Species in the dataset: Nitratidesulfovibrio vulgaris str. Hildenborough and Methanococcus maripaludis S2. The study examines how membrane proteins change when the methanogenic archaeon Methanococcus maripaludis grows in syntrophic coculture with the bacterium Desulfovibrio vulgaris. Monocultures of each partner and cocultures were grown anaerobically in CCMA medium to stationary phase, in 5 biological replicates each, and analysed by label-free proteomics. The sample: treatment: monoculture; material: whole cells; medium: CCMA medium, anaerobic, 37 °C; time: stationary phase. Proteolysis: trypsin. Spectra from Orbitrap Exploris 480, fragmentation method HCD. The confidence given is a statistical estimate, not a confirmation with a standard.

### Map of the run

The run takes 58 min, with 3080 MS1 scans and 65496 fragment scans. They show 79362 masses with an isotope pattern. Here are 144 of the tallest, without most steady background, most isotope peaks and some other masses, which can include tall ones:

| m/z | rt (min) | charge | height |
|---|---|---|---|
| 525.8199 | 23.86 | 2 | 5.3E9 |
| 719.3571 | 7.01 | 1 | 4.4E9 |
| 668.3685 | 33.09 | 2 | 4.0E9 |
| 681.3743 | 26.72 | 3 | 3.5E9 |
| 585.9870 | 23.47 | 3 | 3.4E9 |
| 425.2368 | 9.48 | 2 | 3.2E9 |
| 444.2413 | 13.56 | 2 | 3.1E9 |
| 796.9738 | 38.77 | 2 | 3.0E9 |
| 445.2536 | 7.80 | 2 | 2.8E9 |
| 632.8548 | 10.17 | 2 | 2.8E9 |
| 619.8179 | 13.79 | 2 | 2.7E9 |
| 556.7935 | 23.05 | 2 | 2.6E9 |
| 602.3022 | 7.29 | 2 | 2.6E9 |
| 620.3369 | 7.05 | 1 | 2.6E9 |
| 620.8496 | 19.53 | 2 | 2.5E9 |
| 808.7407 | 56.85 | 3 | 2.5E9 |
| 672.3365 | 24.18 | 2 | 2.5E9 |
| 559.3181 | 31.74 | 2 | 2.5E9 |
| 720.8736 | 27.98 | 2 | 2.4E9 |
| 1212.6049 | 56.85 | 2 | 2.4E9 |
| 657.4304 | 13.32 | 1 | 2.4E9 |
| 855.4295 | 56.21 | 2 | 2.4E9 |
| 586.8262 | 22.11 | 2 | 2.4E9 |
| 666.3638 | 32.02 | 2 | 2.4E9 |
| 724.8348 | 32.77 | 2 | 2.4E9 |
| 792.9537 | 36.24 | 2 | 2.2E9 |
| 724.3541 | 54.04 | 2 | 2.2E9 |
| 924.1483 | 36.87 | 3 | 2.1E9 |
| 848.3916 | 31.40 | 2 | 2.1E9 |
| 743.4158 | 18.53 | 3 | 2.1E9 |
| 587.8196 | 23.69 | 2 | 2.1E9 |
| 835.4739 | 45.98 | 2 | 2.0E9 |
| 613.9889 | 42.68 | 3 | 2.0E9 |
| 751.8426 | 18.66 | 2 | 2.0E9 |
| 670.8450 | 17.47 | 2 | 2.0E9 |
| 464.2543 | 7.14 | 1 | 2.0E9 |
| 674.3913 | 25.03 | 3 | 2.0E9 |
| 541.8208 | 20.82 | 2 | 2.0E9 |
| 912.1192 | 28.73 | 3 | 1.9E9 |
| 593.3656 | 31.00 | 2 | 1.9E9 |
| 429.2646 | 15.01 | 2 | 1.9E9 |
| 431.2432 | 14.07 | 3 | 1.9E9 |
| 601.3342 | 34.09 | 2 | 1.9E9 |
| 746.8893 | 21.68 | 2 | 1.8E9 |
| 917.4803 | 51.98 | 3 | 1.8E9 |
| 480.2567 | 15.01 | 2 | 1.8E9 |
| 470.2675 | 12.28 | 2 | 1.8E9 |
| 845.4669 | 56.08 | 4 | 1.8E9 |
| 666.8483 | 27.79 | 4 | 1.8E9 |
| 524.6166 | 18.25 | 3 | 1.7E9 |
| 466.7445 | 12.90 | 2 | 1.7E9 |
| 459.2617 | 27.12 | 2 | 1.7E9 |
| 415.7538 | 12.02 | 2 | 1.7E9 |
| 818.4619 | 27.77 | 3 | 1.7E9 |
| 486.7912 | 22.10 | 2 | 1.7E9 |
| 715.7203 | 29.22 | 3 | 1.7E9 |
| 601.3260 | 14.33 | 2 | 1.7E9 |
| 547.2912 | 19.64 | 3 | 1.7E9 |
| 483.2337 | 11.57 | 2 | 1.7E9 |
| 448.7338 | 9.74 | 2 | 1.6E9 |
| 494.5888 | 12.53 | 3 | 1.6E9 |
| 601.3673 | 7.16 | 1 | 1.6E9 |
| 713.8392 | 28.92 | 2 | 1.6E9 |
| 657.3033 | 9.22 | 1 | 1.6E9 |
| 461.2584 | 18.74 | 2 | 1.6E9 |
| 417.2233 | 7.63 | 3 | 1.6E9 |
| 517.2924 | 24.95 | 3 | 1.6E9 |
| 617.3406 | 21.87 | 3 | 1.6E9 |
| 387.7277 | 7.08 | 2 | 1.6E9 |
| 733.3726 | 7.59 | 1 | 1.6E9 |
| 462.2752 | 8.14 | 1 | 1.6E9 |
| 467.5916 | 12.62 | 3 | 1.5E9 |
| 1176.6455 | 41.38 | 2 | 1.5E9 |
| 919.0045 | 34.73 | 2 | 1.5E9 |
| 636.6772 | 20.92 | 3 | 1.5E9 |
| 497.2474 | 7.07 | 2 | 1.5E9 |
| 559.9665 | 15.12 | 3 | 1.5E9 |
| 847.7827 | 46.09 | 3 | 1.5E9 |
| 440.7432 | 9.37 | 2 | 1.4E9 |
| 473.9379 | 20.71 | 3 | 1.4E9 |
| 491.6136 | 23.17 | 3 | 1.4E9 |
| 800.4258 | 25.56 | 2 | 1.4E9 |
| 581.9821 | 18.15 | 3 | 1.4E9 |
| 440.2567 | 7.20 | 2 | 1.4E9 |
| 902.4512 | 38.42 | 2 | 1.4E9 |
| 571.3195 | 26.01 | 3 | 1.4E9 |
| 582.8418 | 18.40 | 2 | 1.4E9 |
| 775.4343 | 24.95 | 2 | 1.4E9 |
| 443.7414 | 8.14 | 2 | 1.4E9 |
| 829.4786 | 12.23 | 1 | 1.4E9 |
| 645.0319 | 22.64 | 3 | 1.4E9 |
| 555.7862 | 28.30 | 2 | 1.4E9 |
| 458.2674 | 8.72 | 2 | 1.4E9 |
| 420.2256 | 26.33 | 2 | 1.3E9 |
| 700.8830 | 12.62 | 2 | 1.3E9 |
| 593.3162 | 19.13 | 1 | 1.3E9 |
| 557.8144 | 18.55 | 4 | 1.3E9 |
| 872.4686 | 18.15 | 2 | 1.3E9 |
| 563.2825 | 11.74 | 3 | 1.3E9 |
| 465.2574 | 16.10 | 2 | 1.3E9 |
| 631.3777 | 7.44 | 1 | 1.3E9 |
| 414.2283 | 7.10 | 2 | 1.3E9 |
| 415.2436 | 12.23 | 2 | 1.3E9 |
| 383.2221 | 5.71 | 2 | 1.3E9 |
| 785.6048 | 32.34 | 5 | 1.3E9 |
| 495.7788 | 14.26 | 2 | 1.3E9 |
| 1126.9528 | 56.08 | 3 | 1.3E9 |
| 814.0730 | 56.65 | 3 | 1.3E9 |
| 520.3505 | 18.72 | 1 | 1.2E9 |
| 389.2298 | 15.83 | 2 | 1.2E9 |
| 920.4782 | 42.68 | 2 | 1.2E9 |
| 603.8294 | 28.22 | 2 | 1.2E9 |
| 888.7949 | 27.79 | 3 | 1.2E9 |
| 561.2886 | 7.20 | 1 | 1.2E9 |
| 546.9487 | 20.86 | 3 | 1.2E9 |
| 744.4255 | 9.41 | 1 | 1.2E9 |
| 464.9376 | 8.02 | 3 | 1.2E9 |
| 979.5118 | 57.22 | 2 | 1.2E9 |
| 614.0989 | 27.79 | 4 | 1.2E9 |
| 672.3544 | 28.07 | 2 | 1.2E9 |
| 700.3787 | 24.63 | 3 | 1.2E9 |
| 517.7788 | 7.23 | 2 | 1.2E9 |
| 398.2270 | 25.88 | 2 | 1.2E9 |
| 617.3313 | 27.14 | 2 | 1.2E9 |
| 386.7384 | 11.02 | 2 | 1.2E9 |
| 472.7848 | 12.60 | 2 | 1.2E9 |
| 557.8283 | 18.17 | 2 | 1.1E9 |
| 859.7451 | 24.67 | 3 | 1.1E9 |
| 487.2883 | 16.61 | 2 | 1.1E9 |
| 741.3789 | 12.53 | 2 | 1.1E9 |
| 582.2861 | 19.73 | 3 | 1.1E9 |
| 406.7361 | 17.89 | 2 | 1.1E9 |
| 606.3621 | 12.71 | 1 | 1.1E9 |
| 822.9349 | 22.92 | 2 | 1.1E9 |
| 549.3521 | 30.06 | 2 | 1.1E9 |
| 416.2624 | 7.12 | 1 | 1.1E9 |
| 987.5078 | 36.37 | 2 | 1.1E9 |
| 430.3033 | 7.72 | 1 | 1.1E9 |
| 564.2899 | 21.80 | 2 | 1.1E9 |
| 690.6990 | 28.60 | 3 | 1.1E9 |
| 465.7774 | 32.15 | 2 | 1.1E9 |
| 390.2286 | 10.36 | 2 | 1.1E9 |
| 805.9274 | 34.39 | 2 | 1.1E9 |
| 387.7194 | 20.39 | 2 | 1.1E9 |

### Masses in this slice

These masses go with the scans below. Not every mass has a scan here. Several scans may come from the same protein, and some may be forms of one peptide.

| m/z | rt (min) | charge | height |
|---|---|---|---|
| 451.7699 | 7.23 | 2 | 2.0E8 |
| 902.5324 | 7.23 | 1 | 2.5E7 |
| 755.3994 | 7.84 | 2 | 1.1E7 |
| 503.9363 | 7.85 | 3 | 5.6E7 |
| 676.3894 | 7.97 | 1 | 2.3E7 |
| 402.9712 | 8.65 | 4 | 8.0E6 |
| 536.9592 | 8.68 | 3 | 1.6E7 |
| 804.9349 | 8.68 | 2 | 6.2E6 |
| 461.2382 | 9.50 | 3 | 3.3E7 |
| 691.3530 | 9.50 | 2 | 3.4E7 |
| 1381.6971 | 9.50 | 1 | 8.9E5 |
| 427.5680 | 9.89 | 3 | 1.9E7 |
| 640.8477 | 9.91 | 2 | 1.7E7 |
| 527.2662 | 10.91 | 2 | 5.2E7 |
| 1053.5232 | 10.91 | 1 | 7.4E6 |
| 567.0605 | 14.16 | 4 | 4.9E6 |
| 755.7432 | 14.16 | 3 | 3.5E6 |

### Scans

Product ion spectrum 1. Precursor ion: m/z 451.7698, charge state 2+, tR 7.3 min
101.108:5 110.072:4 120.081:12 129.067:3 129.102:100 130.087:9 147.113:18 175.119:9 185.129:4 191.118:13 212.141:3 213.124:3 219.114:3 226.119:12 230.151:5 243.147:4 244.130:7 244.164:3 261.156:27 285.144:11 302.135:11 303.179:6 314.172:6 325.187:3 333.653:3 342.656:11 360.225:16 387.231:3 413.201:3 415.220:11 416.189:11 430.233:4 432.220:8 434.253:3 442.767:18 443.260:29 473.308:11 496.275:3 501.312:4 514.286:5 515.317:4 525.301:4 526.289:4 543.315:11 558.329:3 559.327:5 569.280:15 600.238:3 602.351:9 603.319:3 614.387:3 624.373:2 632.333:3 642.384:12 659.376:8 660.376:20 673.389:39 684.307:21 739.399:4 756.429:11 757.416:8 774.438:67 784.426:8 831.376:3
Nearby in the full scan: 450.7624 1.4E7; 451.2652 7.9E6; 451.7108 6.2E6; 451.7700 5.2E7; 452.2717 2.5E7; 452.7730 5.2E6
Matches:
* KTAEIVNK, very strong
Marked peaks: 147.113 y1 | 261.156 y2 | 360.225 y3 | 473.308 y4 | 602.351 y5 | 673.389 y6 | 774.438 y7 | 230.151 b2 | 430.233 b4 | 543.315 b5 | 642.384 b6 | 756.429 b7 | 129.102 y1-H2O | 130.087 y1-NH3 | 243.147 y2-H2O | 244.130 y2-NH3 | 757.416 y7-NH3 | 212.141 b2-H2O | 213.124 b2-NH3 | 413.201 b4-NH3 | 525.301 b5-H2O | 526.289 b5-NH3 | 624.373 b6-H2O | 739.399 b7-NH3 | 101.108 a1 | 515.317 a5 | 614.387 a6 | 442.767 parent-H2O++ | 443.260 parent-NH3++ | 302.135 int(TAE) | 314.172 int(AEI) | 415.220 int(TAEI)
Probably mixed in: AFDHEQR (2+, m/z 451.71): 175.119 y1 | 219.114 b2 | 303.179 y2 | 432.220 y3 | 569.280 y4 | 600.238 b5 | 684.307 y5 | 831.376 y6

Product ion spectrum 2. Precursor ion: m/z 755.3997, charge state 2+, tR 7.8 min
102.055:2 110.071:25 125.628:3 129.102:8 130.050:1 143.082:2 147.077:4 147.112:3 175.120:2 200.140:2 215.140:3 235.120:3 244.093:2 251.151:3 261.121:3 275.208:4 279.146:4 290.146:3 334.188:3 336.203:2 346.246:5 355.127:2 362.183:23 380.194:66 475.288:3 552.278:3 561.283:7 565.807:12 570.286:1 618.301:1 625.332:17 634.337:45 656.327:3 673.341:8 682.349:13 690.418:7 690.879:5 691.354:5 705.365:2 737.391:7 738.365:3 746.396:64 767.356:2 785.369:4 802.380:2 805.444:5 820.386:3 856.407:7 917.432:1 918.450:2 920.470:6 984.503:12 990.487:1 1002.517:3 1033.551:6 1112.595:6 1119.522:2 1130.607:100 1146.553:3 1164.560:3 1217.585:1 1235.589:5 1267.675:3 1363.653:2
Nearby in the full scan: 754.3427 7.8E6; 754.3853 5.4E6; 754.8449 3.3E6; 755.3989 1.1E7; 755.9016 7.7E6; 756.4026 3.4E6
Matches:
* EIHPLDDSKEAKK, very strong
Marked peaks: 147.112 y1 | 275.208 y2 | 346.246 y3 | 475.288 y4 | 690.418 y6 | 805.444 y7 | 920.470 y8 | 1033.551 y9 | 1130.607 y10 | 565.807 y10++ | 1267.675 y11 | 634.337 y11++ | 690.879 y12++ | 380.194 b3 | 705.365 b6 | 820.386 b7 | 1164.560 b10 | 1235.589 b11 | 618.301 b11++ | 682.349 b12++ | 129.102 y1-H2O | 1112.595 y10-H2O | 625.332 y11-H2O++ | 362.183 b3-H2O | 802.380 b7-H2O | 1146.553 b10-H2O | 1217.585 b11-H2O | 673.341 b12-H2O++ | 102.055 a1 | 215.140 a2 | 746.396 parent-H2O++ | 200.140 int(AK) | 235.120 int(HP) | 251.151 int(IH) | 656.327 int(PLDDSK) | 110.071 H immonium

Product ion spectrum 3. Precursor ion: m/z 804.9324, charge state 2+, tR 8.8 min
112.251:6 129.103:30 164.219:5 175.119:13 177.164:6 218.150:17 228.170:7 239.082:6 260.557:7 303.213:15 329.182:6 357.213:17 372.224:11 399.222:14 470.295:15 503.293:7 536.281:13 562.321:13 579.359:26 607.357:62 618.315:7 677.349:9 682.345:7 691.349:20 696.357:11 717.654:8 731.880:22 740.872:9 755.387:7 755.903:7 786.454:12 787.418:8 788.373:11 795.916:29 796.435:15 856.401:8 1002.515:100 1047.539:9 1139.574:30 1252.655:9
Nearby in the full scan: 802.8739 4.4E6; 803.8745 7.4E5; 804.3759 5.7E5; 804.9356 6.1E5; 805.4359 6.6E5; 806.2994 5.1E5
Matches:
* VKEIHPLDDSKEAK, very strong
Marked peaks: 218.150 y2 | 562.321 y5 | 677.349 y6 | 1002.515 y9 | 1139.574 y10 | 1252.655 y11 | 691.349 y12++ | 755.387 y13++ | 228.170 b2 | 357.213 b3 | 470.295 b4 | 607.357 b5 | 1047.539 b9 | 696.357 b12++ | 731.880 b13++ | 129.103 y1-H2O | 329.182 y3-H2O | 618.315 y11-NH3++ | 682.345 y12-H2O++ | 579.359 a5 | 795.916 parent-H2O++ | 796.435 parent-NH3++

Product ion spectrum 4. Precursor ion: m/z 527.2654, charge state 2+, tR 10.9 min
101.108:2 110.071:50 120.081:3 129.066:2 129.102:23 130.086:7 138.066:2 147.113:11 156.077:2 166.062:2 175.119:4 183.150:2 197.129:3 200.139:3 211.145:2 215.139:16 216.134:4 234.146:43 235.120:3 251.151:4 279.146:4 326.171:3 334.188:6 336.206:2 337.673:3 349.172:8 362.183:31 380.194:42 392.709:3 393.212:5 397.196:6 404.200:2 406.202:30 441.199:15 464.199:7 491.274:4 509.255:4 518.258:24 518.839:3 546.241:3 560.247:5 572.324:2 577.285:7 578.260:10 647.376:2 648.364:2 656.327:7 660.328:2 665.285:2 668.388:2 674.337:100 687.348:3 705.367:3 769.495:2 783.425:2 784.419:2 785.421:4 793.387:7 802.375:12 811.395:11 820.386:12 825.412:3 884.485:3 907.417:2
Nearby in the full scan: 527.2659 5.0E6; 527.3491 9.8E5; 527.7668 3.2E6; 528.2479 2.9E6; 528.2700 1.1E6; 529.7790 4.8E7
Compared with scan 2, this peptide measures about 456.27 Da lighter. Recurring here: that scan's b3, b7 and y1. Shifted by that mass: scan 2's y6 to 234.146 (y2 here), y7 to 349.172 (y3 here), y8 to 464.199 (y4 here), y9 to 577.285 (y5 here), y10 to 674.337 (y6 here).
Matches:
* EIHPLDDSK, very strong
Marked peaks: 147.113 y1 | 234.146 y2 | 349.172 y3 | 464.199 y4 | 577.285 y5 | 674.337 y6 | 337.673 y6++ | 811.395 y7 | 406.202 y7++ | 380.194 b3 | 820.386 b7 | 907.417 b8 | 129.102 y1-H2O | 130.086 y1-NH3 | 216.134 y2-H2O | 656.327 y6-H2O | 793.387 y7-H2O | 397.196 y7-H2O++ | 362.183 b3-H2O | 572.324 b5-H2O | 687.348 b6-H2O | 802.375 b7-H2O | 215.139 a2 | 518.258 parent-H2O++ | 183.150 int(PL-CO) | 211.145 int(PL) | 235.120 int(HP) | 251.151 int(IH) | 326.171 int(PLD) | 441.199 int(PLDD) | 101.108 K immonium | 110.071 H immonium

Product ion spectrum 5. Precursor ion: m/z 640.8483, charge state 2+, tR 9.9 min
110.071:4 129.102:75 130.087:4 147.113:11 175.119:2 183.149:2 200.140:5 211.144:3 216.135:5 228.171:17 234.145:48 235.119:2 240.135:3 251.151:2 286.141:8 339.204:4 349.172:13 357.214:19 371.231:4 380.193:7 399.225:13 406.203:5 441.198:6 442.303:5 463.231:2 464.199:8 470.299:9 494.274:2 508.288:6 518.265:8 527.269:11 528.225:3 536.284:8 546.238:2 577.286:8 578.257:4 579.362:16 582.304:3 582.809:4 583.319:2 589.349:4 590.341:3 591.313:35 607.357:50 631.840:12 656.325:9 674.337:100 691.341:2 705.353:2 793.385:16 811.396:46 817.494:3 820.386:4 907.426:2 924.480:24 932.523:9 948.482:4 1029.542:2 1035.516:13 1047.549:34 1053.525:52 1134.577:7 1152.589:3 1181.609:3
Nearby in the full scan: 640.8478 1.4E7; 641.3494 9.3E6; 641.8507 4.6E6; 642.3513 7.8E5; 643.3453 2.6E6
Against scan 4, the neutral mass is about 227.17 Da heavier. The peaks in common include that scan's y1, y2, y3, y4, y5, y6, y7 and y7++. Moved by the same mass: scan 4's b3 to 607.357 (b5 here), b7 to 1047.549 (b9 here), b8 to 1134.577 (b10 here).
Matches:
* VKEIHPLDDSK, very strong
Marked peaks: 147.113 y1 | 234.145 y2 | 349.172 y3 | 464.199 y4 | 577.286 y5 | 674.337 y6 | 811.396 y7 | 406.203 y7++ | 924.480 y8 | 1053.525 y9 | 527.269 y9++ | 1181.609 y10 | 591.313 y10++ | 228.171 b2 | 357.214 b3 | 470.299 b4 | 607.357 b5 | 817.494 b7 | 932.523 b8 | 1047.549 b9 | 1134.577 b10 | 129.102 y1-H2O | 130.087 y1-NH3 | 216.135 y2-H2O | 656.325 y6-H2O | 793.385 y7-H2O | 1035.516 y9-H2O | 518.265 y9-H2O++ | 582.304 y10-H2O++ | 211.144 b2-NH3 | 339.204 b3-H2O | 589.349 b5-H2O | 1029.542 b9-H2O | 442.303 a4 | 579.362 a5 | 631.840 parent-H2O++ | 235.119 int(HP) | 251.151 int(IH) | 371.231 int(KEI) | 380.193 int(EIH) | 441.198 int(PLDD) | 463.231 int(HPLD) | 508.288 int(KEIH) | 110.071 H immonium

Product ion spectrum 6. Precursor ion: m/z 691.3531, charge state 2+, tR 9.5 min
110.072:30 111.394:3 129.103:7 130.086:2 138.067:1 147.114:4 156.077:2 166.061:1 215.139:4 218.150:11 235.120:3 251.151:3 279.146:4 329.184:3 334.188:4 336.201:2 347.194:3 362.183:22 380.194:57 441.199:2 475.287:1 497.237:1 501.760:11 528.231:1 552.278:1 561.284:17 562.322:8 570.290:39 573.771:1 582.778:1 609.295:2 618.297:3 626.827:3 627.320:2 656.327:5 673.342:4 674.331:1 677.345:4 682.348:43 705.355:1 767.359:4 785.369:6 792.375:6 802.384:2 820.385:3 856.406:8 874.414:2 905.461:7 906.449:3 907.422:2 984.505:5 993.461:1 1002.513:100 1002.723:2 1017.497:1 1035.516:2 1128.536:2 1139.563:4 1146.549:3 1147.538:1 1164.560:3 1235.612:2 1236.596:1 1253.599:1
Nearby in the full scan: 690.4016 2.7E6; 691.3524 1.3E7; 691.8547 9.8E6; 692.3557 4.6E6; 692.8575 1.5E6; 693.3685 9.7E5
Relative to scan 2, the neutral mass is about 128.09 Da lighter. The peaks in common include scan 2's b3, b6, b7, b10, b11, b11++ and y1. Shifted by that mass: that scan's y3 to 218.150 (y2 here), y4 to 347.194 (y3 here), y6 to 562.322 (y5 here), y7 to 677.345 (y6 here), y8 to 792.375 (y7 here).
Matches:
* EIHPLDDSKEAK, very strong
Marked peaks: 147.114 y1 | 218.150 y2 | 347.194 y3 | 475.287 y4 | 562.322 y5 | 677.345 y6 | 792.375 y7 | 905.461 y8 | 1002.513 y9 | 501.760 y9++ | 1139.563 y10 | 570.290 y10++ | 626.827 y11++ | 380.194 b3 | 705.355 b6 | 820.385 b7 | 907.422 b8 | 1035.516 b9 | 1164.560 b10 | 582.778 b10++ | 1235.612 b11 | 618.297 b11++ | 129.103 y1-H2O | 130.086 y1-NH3 | 329.184 y3-H2O | 984.505 y9-H2O | 561.284 y10-H2O++ | 362.183 b3-H2O | 802.384 b7-H2O | 1017.497 b9-H2O | 1146.549 b10-H2O | 1147.538 b10-NH3 | 573.771 b10-H2O++ | 609.295 b11-H2O++ | 215.139 a2 | 682.348 parent-H2O++ | 235.120 int(HP) | 251.151 int(IH) | 441.199 int(PLDD) | 528.231 int(PLDDS) | 656.327 int(PLDDSK) | 110.072 H immonium

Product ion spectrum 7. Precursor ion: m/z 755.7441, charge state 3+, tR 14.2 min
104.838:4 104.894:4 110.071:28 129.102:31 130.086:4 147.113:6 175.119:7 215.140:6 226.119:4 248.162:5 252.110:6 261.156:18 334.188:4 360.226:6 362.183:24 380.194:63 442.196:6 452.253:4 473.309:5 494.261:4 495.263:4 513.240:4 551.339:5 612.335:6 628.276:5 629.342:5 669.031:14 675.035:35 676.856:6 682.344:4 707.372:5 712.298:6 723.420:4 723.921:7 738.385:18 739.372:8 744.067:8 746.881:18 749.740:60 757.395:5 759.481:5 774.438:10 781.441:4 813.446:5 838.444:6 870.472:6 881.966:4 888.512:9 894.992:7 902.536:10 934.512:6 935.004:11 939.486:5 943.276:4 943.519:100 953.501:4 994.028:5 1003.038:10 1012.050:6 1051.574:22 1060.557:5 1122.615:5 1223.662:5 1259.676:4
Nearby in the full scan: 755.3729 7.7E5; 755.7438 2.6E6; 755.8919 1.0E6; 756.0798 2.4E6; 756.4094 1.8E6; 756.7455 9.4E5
Compared with scan 2, this peptide measures about 755.43 Da heavier. Recurring here: that scan's b3, b12++ and y1. Moved by the same mass, divided by the ion's charge: that scan's y10++ to 943.519 (y17++ here), y11++ to 1012.050 (y18++ here).
Matches:
* EIHPLDDSKEAKKTAEIVNK, very strong
Marked peaks: 147.113 y1 | 261.156 y2 | 360.226 y3 | 473.309 y4 | 774.438 y7 | 902.536 y8 | 551.339 y10++ | 723.420 y13++ | 838.444 y15++ | 894.992 y16++ | 943.519 y17++ | 1012.050 y18++ | 675.035 y18+++ | 380.194 b3 | 682.344 b12++ | 953.501 b17++ | 1003.038 b18++ | 129.102 y1-H2O | 130.086 y1-NH3 | 934.512 y17-H2O++ | 935.004 y17-NH3++ | 362.183 b3-H2O | 994.028 b18-H2O++ | 215.140 a2 | 749.740 parent-H2O+++ | 110.071 H immonium | 723.921 y13++ M+1

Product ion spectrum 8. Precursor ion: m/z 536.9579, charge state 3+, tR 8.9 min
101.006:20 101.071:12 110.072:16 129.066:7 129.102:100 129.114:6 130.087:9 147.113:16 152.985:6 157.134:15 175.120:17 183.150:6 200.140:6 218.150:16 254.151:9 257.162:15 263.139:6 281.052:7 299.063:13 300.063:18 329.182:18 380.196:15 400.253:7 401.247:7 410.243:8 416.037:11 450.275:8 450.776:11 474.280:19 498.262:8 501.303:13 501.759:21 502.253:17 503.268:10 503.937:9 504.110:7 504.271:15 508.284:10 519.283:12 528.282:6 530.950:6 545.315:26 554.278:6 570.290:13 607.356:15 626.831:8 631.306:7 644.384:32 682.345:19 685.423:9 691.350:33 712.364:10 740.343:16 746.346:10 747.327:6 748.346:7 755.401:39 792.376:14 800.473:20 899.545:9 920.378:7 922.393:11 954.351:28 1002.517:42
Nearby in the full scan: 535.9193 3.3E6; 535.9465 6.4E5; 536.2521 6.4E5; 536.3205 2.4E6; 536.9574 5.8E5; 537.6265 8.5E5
The same neutral mass as scan 3, at another charge and at about the same time. Shared peaks include that scan's b5, y2, y9, y12++ and y13++.
Matches:
* VKEIHPLDDSKEAK, very strong
Marked peaks: 147.113 y1 | 218.150 y2 | 792.376 y7 | 1002.517 y9 | 501.759 y9++ | 570.290 y10++ | 626.831 y11++ | 691.350 y12++ | 755.401 y13++ | 503.937 y13+++ | 607.356 b5 | 129.102 y1-H2O | 130.087 y1-NH3 | 200.140 y2-H2O | 329.182 y3-H2O | 682.345 y12-H2O++ | 800.473 b7-NH3 | 530.950 parent-H2O+++ | 380.196 int(EIH) | 110.072 H immonium | 504.271 y13+++ M+1
Probably mixed in: ATVGVVAGGGRK (2+, m/z 536.32): 474.280 y5 | 545.315 y6 | 644.384 y7 | 899.545 y10

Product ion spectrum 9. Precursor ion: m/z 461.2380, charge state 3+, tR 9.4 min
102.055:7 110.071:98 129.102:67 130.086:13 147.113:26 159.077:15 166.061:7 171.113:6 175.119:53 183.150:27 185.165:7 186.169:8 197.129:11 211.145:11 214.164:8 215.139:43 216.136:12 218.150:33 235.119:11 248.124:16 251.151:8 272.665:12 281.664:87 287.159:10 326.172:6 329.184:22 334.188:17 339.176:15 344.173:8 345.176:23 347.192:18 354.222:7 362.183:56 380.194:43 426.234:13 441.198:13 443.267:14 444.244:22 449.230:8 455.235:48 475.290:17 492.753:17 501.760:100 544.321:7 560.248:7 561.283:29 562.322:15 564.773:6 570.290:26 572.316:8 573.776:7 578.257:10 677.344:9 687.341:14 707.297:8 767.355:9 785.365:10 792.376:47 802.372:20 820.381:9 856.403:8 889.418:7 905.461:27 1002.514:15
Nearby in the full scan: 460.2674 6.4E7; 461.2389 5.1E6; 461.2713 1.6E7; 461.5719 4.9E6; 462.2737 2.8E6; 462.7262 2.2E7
Same neutral mass as scan 6, in a different charge state and at about the same time. Recurring here: scan 6's y4, y5, y6, y7, y8, y9, y9++ and y10++.
Matches:
* EIHPLDDSKEAK, very strong
Marked peaks: 147.113 y1 | 218.150 y2 | 347.192 y3 | 475.290 y4 | 562.322 y5 | 281.664 y5++ | 677.344 y6 | 339.176 y6++ | 792.376 y7 | 905.461 y8 | 1002.514 y9 | 501.760 y9++ | 570.290 y10++ | 380.194 b3 | 820.381 b7 | 129.102 y1-H2O | 130.086 y1-NH3 | 329.184 y3-H2O | 492.753 y9-H2O++ | 561.283 y10-H2O++ | 362.183 b3-H2O | 572.316 b5-H2O | 687.341 b6-H2O | 344.173 b6-H2O++ | 802.372 b7-H2O | 889.418 b8-H2O | 573.776 b10-H2O++ | 102.055 a1 | 215.139 a2 | 455.235 parent-H2O+++ | 183.150 int(PL-CO) | 211.145 int(PL) | 216.136 int(SK) | 235.119 int(HP) | 251.151 int(IH) | 326.172 int(PLD) | 345.176 int(SKE) | 441.198 int(PLDD) | 110.071 H immonium

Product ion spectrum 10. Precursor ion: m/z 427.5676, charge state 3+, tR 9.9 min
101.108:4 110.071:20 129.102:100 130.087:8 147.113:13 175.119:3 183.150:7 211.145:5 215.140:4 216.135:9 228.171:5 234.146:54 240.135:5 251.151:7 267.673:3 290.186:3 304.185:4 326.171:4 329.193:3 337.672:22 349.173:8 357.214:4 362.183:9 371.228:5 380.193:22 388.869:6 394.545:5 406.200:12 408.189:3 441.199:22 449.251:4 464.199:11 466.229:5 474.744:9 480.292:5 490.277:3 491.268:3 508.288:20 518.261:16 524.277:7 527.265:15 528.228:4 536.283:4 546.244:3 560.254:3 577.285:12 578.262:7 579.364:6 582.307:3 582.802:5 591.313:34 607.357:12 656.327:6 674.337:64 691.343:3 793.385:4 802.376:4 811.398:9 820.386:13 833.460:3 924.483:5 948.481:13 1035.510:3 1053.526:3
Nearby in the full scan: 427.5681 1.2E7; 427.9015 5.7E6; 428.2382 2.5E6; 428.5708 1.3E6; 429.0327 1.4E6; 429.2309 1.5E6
Same neutral mass as scan 5, in a different charge state and at about the same time. Shared peaks include that scan's y5, y6, y7, y7++, y8, y9, y9++ and y10++.
Matches:
* VKEIHPLDDSK, very strong
Marked peaks: 147.113 y1 | 234.146 y2 | 349.173 y3 | 464.199 y4 | 577.285 y5 | 674.337 y6 | 337.672 y6++ | 811.398 y7 | 406.200 y7++ | 924.483 y8 | 1053.526 y9 | 527.265 y9++ | 591.313 y10++ | 394.545 y10+++ | 228.171 b2 | 357.214 b3 | 607.357 b5 | 304.185 b5++ | 524.277 b9++ | 129.102 y1-H2O | 130.087 y1-NH3 | 216.135 y2-H2O | 560.254 y5-NH3 | 656.327 y6-H2O | 793.385 y7-H2O | 1035.510 y9-H2O | 518.261 y9-H2O++ | 582.307 y10-H2O++ | 582.802 y10-NH3++ | 211.145 b2-NH3 | 579.364 a5 | 251.151 int(IH) | 326.171 int(PLD) | 362.183 int(EIH-H2O) | 371.228 int(KEI) | 380.193 int(EIH) | 441.199 int(PLDD) | 508.288 int(KEIH) | 528.228 int(PLDDS) | 101.108 K immonium | 110.071 H immonium

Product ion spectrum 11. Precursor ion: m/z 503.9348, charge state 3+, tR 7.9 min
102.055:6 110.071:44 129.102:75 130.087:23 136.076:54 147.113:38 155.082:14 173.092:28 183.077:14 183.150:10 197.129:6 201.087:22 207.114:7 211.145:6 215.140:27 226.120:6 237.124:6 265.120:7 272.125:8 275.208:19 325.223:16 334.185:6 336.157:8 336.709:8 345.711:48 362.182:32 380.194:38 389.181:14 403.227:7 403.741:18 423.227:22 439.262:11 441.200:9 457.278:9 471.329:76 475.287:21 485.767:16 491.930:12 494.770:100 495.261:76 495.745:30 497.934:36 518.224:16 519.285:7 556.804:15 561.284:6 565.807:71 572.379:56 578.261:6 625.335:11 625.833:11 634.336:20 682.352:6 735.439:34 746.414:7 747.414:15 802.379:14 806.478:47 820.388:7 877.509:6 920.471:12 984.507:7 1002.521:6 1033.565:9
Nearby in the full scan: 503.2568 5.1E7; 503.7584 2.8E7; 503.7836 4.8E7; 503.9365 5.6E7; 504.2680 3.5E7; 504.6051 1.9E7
The same neutral mass as scan 2, at another charge and at about the same time. The peaks in common include that scan's b12++, y1, y2, y4, y8, y9, y10++ and y11++.
Matches:
* EIHPLDDSKEAKK, very strong
Marked peaks: 147.113 y1 | 275.208 y2 | 475.287 y4 | 345.711 y6++ | 403.227 y7++ | 920.471 y8 | 1033.565 y9 | 565.807 y10++ | 634.336 y11++ | 423.227 y11+++ | 380.194 b3 | 820.388 b7 | 682.352 b12++ | 129.102 y1-H2O | 130.087 y1-NH3 | 457.278 y4-H2O | 336.709 y6-H2O++ | 556.804 y10-H2O++ | 625.335 y11-H2O++ | 362.182 b3-H2O | 802.379 b7-H2O | 102.055 a1 | 215.140 a2 | 497.934 parent-H2O+++ | 441.200 int(PLDD) | 110.071 H immonium | 625.833 y11-H2O++ M+1
Probably mixed in: EAAYTPVKK (2+, m/z 503.78): 201.087 b2 | 272.125 b3 | 471.329 y4 | 572.379 y5 | 735.439 y6 | 806.478 y7

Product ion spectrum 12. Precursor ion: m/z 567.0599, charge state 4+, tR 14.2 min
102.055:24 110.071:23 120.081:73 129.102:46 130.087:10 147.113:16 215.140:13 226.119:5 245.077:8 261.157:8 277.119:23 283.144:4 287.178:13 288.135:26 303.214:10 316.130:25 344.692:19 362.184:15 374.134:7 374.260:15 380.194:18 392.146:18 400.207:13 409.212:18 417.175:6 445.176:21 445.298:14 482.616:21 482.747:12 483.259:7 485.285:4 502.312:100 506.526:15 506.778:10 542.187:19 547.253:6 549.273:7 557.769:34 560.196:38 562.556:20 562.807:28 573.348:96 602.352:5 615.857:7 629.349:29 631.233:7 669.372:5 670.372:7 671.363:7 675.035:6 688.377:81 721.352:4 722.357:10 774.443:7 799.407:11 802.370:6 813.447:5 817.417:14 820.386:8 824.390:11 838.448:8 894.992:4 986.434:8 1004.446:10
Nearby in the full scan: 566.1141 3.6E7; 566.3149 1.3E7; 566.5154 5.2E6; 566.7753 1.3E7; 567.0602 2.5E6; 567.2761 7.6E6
The same neutral mass as scan 7, in a different charge state and at about the same time. Shared peaks include that scan's b3, y1, y2, y7, y15++, y16++ and y18+++.
Matches:
* EIHPLDDSKEAKKTAEIVNK, very strong
Marked peaks: 147.113 y1 | 261.157 y2 | 602.352 y5 | 774.443 y7 | 615.857 y11++ | 482.616 y13+++ | 838.448 y15++ | 894.992 y16++ | 629.349 y17+++ | 675.035 y18+++ | 506.526 y18++++ | 380.194 b3 | 820.386 b7 | 129.102 y1-H2O | 130.087 y1-NH3 | 362.184 b3-H2O | 802.370 b7-H2O | 102.055 a1 | 215.140 a2 | 562.556 parent-H2O++++ | 562.807 parent-NH3++++ | 110.071 H immonium | 506.778 y18++++ M+1

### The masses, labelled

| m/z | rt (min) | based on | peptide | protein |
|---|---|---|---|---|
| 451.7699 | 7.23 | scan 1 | KTAEIVNK | apgM |
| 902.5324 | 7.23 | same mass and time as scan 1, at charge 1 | KTAEIVNK | apgM |
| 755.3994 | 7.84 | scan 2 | EIHPLDDSKEAKK | apgM |
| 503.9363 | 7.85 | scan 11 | EIHPLDDSKEAKK | apgM |
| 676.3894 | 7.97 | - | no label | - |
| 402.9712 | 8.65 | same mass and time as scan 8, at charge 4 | VKEIHPLDDSKEAK | apgM |
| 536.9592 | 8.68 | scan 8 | VKEIHPLDDSKEAK | apgM |
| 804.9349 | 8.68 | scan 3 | VKEIHPLDDSKEAK | apgM |
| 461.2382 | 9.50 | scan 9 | EIHPLDDSKEAK | apgM |
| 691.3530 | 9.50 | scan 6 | EIHPLDDSKEAK | apgM |
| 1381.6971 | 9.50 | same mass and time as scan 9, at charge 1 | EIHPLDDSKEAK | apgM |
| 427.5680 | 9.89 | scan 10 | VKEIHPLDDSK | apgM |
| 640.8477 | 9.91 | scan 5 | VKEIHPLDDSK | apgM |
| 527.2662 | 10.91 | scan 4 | EIHPLDDSK | apgM |
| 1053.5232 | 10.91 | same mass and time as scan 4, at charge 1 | EIHPLDDSK | apgM |
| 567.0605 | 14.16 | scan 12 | EIHPLDDSKEAKKTAEIVNK | apgM |
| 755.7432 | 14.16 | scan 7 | EIHPLDDSKEAKKTAEIVNK | apgM |

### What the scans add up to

- Scans 1, 2, 3, 4, 5, 6, 7, 8, 9, 10, 11 and 12: 7 peptides of 2,3-bisphosphoglycerate-independent phosphoglycerate mutase (apgM, Q6LXB3). These scans cover residues 168-189 of its 406 residues.